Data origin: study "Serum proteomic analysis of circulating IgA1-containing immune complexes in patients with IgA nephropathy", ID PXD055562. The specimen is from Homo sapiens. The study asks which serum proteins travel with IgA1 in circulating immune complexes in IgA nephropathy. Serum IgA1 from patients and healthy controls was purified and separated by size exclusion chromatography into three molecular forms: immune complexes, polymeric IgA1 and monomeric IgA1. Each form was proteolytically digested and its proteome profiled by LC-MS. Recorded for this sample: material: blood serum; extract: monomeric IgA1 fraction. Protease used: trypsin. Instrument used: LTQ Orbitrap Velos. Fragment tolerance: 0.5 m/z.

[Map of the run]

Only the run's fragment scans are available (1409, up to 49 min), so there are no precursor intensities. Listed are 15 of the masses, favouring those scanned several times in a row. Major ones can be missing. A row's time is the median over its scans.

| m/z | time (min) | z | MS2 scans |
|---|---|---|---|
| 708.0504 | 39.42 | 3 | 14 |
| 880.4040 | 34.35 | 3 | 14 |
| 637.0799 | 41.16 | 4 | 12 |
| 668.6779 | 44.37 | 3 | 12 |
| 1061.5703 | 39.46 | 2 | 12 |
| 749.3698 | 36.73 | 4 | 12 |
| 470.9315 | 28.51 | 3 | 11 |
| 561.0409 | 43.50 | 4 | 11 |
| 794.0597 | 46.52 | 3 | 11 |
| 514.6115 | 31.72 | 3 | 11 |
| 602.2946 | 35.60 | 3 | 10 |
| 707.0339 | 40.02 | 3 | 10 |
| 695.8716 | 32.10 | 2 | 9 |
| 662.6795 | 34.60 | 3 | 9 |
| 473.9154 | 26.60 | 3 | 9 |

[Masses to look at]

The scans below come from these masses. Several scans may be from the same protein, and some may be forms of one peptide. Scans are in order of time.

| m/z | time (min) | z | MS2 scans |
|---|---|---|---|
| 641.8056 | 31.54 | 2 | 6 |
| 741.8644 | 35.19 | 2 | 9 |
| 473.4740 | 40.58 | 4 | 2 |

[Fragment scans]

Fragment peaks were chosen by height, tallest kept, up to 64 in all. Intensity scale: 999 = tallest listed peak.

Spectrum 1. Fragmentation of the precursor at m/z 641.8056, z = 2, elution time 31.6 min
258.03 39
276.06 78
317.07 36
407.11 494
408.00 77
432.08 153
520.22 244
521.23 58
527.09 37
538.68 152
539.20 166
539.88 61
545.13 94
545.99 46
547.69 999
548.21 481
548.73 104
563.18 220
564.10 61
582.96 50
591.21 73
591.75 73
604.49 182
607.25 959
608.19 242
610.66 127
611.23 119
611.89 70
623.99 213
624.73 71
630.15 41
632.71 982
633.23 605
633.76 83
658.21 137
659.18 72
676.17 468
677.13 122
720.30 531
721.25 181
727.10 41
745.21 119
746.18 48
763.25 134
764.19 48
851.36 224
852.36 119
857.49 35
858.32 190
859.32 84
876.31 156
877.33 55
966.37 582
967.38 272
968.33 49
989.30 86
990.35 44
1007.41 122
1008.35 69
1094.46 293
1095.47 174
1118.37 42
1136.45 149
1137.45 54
Top hit: TSQDMLSIMEK
Confidence: very strong, 99%
Source protein: Plasma protease C1 inhibitor (SERPING1, P05155)
Assigned peaks:
y2-H2O	258.03
y2	276.06
b3	317.07
y3	407.11
y3 isotope	408.00
b4	432.08
y4	520.22
y4 isotope	521.23
y9-H2O^2+	538.68
b5-H2O	545.13
b5-H2O isotope	545.99
y9^2+	547.69
b5	563.18
b5 isotope	564.10
y10^2+	591.21
y5	607.25
y5 isotope	608.19
p-H2O^2+	632.71
b6-H2O	658.21
b6	676.17
b6 isotope	677.13
y6	720.30
y6 isotope	721.25
b7-H2O	745.21
b7	763.25
b7 isotope	764.19
y7	851.36
y7 isotope	852.36
b8-H2O	858.32
b8	876.31
b8 isotope	877.33
y8	966.37
y8 isotope	967.38
b9-H2O	989.30
b9	1007.41
b9 isotope	1008.35
y9	1094.46
y9 isotope	1095.47
b10-H2O	1118.37
b10	1136.45
b10 isotope	1137.45

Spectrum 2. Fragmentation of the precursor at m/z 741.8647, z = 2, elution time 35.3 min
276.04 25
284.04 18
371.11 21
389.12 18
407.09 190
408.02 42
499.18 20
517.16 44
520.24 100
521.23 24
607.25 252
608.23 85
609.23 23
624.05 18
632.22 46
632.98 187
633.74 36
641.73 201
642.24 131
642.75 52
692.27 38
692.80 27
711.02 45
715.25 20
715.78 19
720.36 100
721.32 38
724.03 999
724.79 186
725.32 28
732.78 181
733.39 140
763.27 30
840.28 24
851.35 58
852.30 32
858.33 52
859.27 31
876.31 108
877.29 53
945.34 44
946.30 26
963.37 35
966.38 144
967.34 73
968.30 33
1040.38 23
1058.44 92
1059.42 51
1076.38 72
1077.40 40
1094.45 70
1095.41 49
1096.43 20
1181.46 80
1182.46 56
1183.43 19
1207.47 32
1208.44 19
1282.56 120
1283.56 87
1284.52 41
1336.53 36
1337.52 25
Relative to scan 1, the neutral mass is about 200.12 Da heavier. The peaks in common include scan 1's y2, y3, y4, y5, y6, y7, y8 and y9. Moved by the same mass: that scan's b3 to 517.16 (b5 here), b4 to 632.22 (b6 here), b5 to 763.27 (b7 here), b6 to 876.31 (b8 here), b7 to 963.37 (b9 here).
Top hit: VTTSQDMLSIMEK
Confidence: very strong, 99%
Source protein: Plasma protease C1 inhibitor (SERPING1, P05155)
Assigned peaks:
y2	276.04
b3-H2O	284.04
b4-H2O	371.11
y3	407.09
y3 isotope	408.02
b5-H2O	499.18
b5	517.16
y4	520.24
y4 isotope	521.23
y5	607.25
y5 isotope	608.23
b6	632.22
y11-H2O^2+	632.98
y11^2+	641.73
y12^2+	692.27
y6	720.36
y6 isotope	721.32
p-H2O^2+	732.78
b7	763.27
y7	851.35
y7 isotope	852.30
b8-H2O	858.33
b8	876.31
b8 isotope	877.29
b9-H2O	945.34
b9	963.37
y8	966.38
y8 isotope	967.34
b10-H2O	1058.44
y9	1094.45
y9 isotope	1095.41
y10	1181.46
y10 isotope	1182.46
b11	1207.47
b11 isotope	1208.44
y11	1282.56
y11 isotope	1283.56
b12	1336.53
b12 isotope	1337.52

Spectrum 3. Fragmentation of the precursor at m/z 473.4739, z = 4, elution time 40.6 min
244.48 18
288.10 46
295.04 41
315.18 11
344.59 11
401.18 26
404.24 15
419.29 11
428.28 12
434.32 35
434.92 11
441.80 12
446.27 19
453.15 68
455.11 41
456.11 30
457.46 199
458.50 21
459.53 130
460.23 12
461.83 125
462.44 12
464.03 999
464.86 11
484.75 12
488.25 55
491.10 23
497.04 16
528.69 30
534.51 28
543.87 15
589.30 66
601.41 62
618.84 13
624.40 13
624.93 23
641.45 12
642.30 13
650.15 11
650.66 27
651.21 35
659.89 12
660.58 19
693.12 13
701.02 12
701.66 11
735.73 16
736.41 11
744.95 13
Top hit: unassigned

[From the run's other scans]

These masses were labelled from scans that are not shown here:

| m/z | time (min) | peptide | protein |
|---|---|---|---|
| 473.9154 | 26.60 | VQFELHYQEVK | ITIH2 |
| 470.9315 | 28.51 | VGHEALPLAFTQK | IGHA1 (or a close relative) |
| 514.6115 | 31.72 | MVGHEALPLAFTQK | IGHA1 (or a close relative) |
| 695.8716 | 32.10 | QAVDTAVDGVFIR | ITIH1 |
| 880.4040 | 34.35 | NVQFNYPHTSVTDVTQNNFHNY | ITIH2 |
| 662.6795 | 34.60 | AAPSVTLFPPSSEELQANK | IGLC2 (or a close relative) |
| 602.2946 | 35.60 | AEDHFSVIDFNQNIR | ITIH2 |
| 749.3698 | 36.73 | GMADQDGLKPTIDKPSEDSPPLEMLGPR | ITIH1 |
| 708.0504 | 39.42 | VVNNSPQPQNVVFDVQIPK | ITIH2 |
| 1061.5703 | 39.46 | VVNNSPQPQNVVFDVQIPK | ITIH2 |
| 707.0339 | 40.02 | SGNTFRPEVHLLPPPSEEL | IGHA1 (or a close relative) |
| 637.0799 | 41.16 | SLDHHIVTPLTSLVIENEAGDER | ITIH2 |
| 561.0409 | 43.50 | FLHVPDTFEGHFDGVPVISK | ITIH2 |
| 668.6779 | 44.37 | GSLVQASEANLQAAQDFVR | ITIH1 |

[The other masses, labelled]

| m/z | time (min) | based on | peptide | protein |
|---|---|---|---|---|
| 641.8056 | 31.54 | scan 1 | TSQDMLSIMEK | SERPING1 |
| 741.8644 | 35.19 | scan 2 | VTTSQDMLSIMEK | SERPING1 |
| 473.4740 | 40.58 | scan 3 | not assigned | - |
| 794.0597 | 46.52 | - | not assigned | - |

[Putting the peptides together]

- Scans 1 and 2: 2 peptides of Plasma protease C1 inhibitor (SERPING1, P05155). These scans cover residues 403-415 of its 500 residues.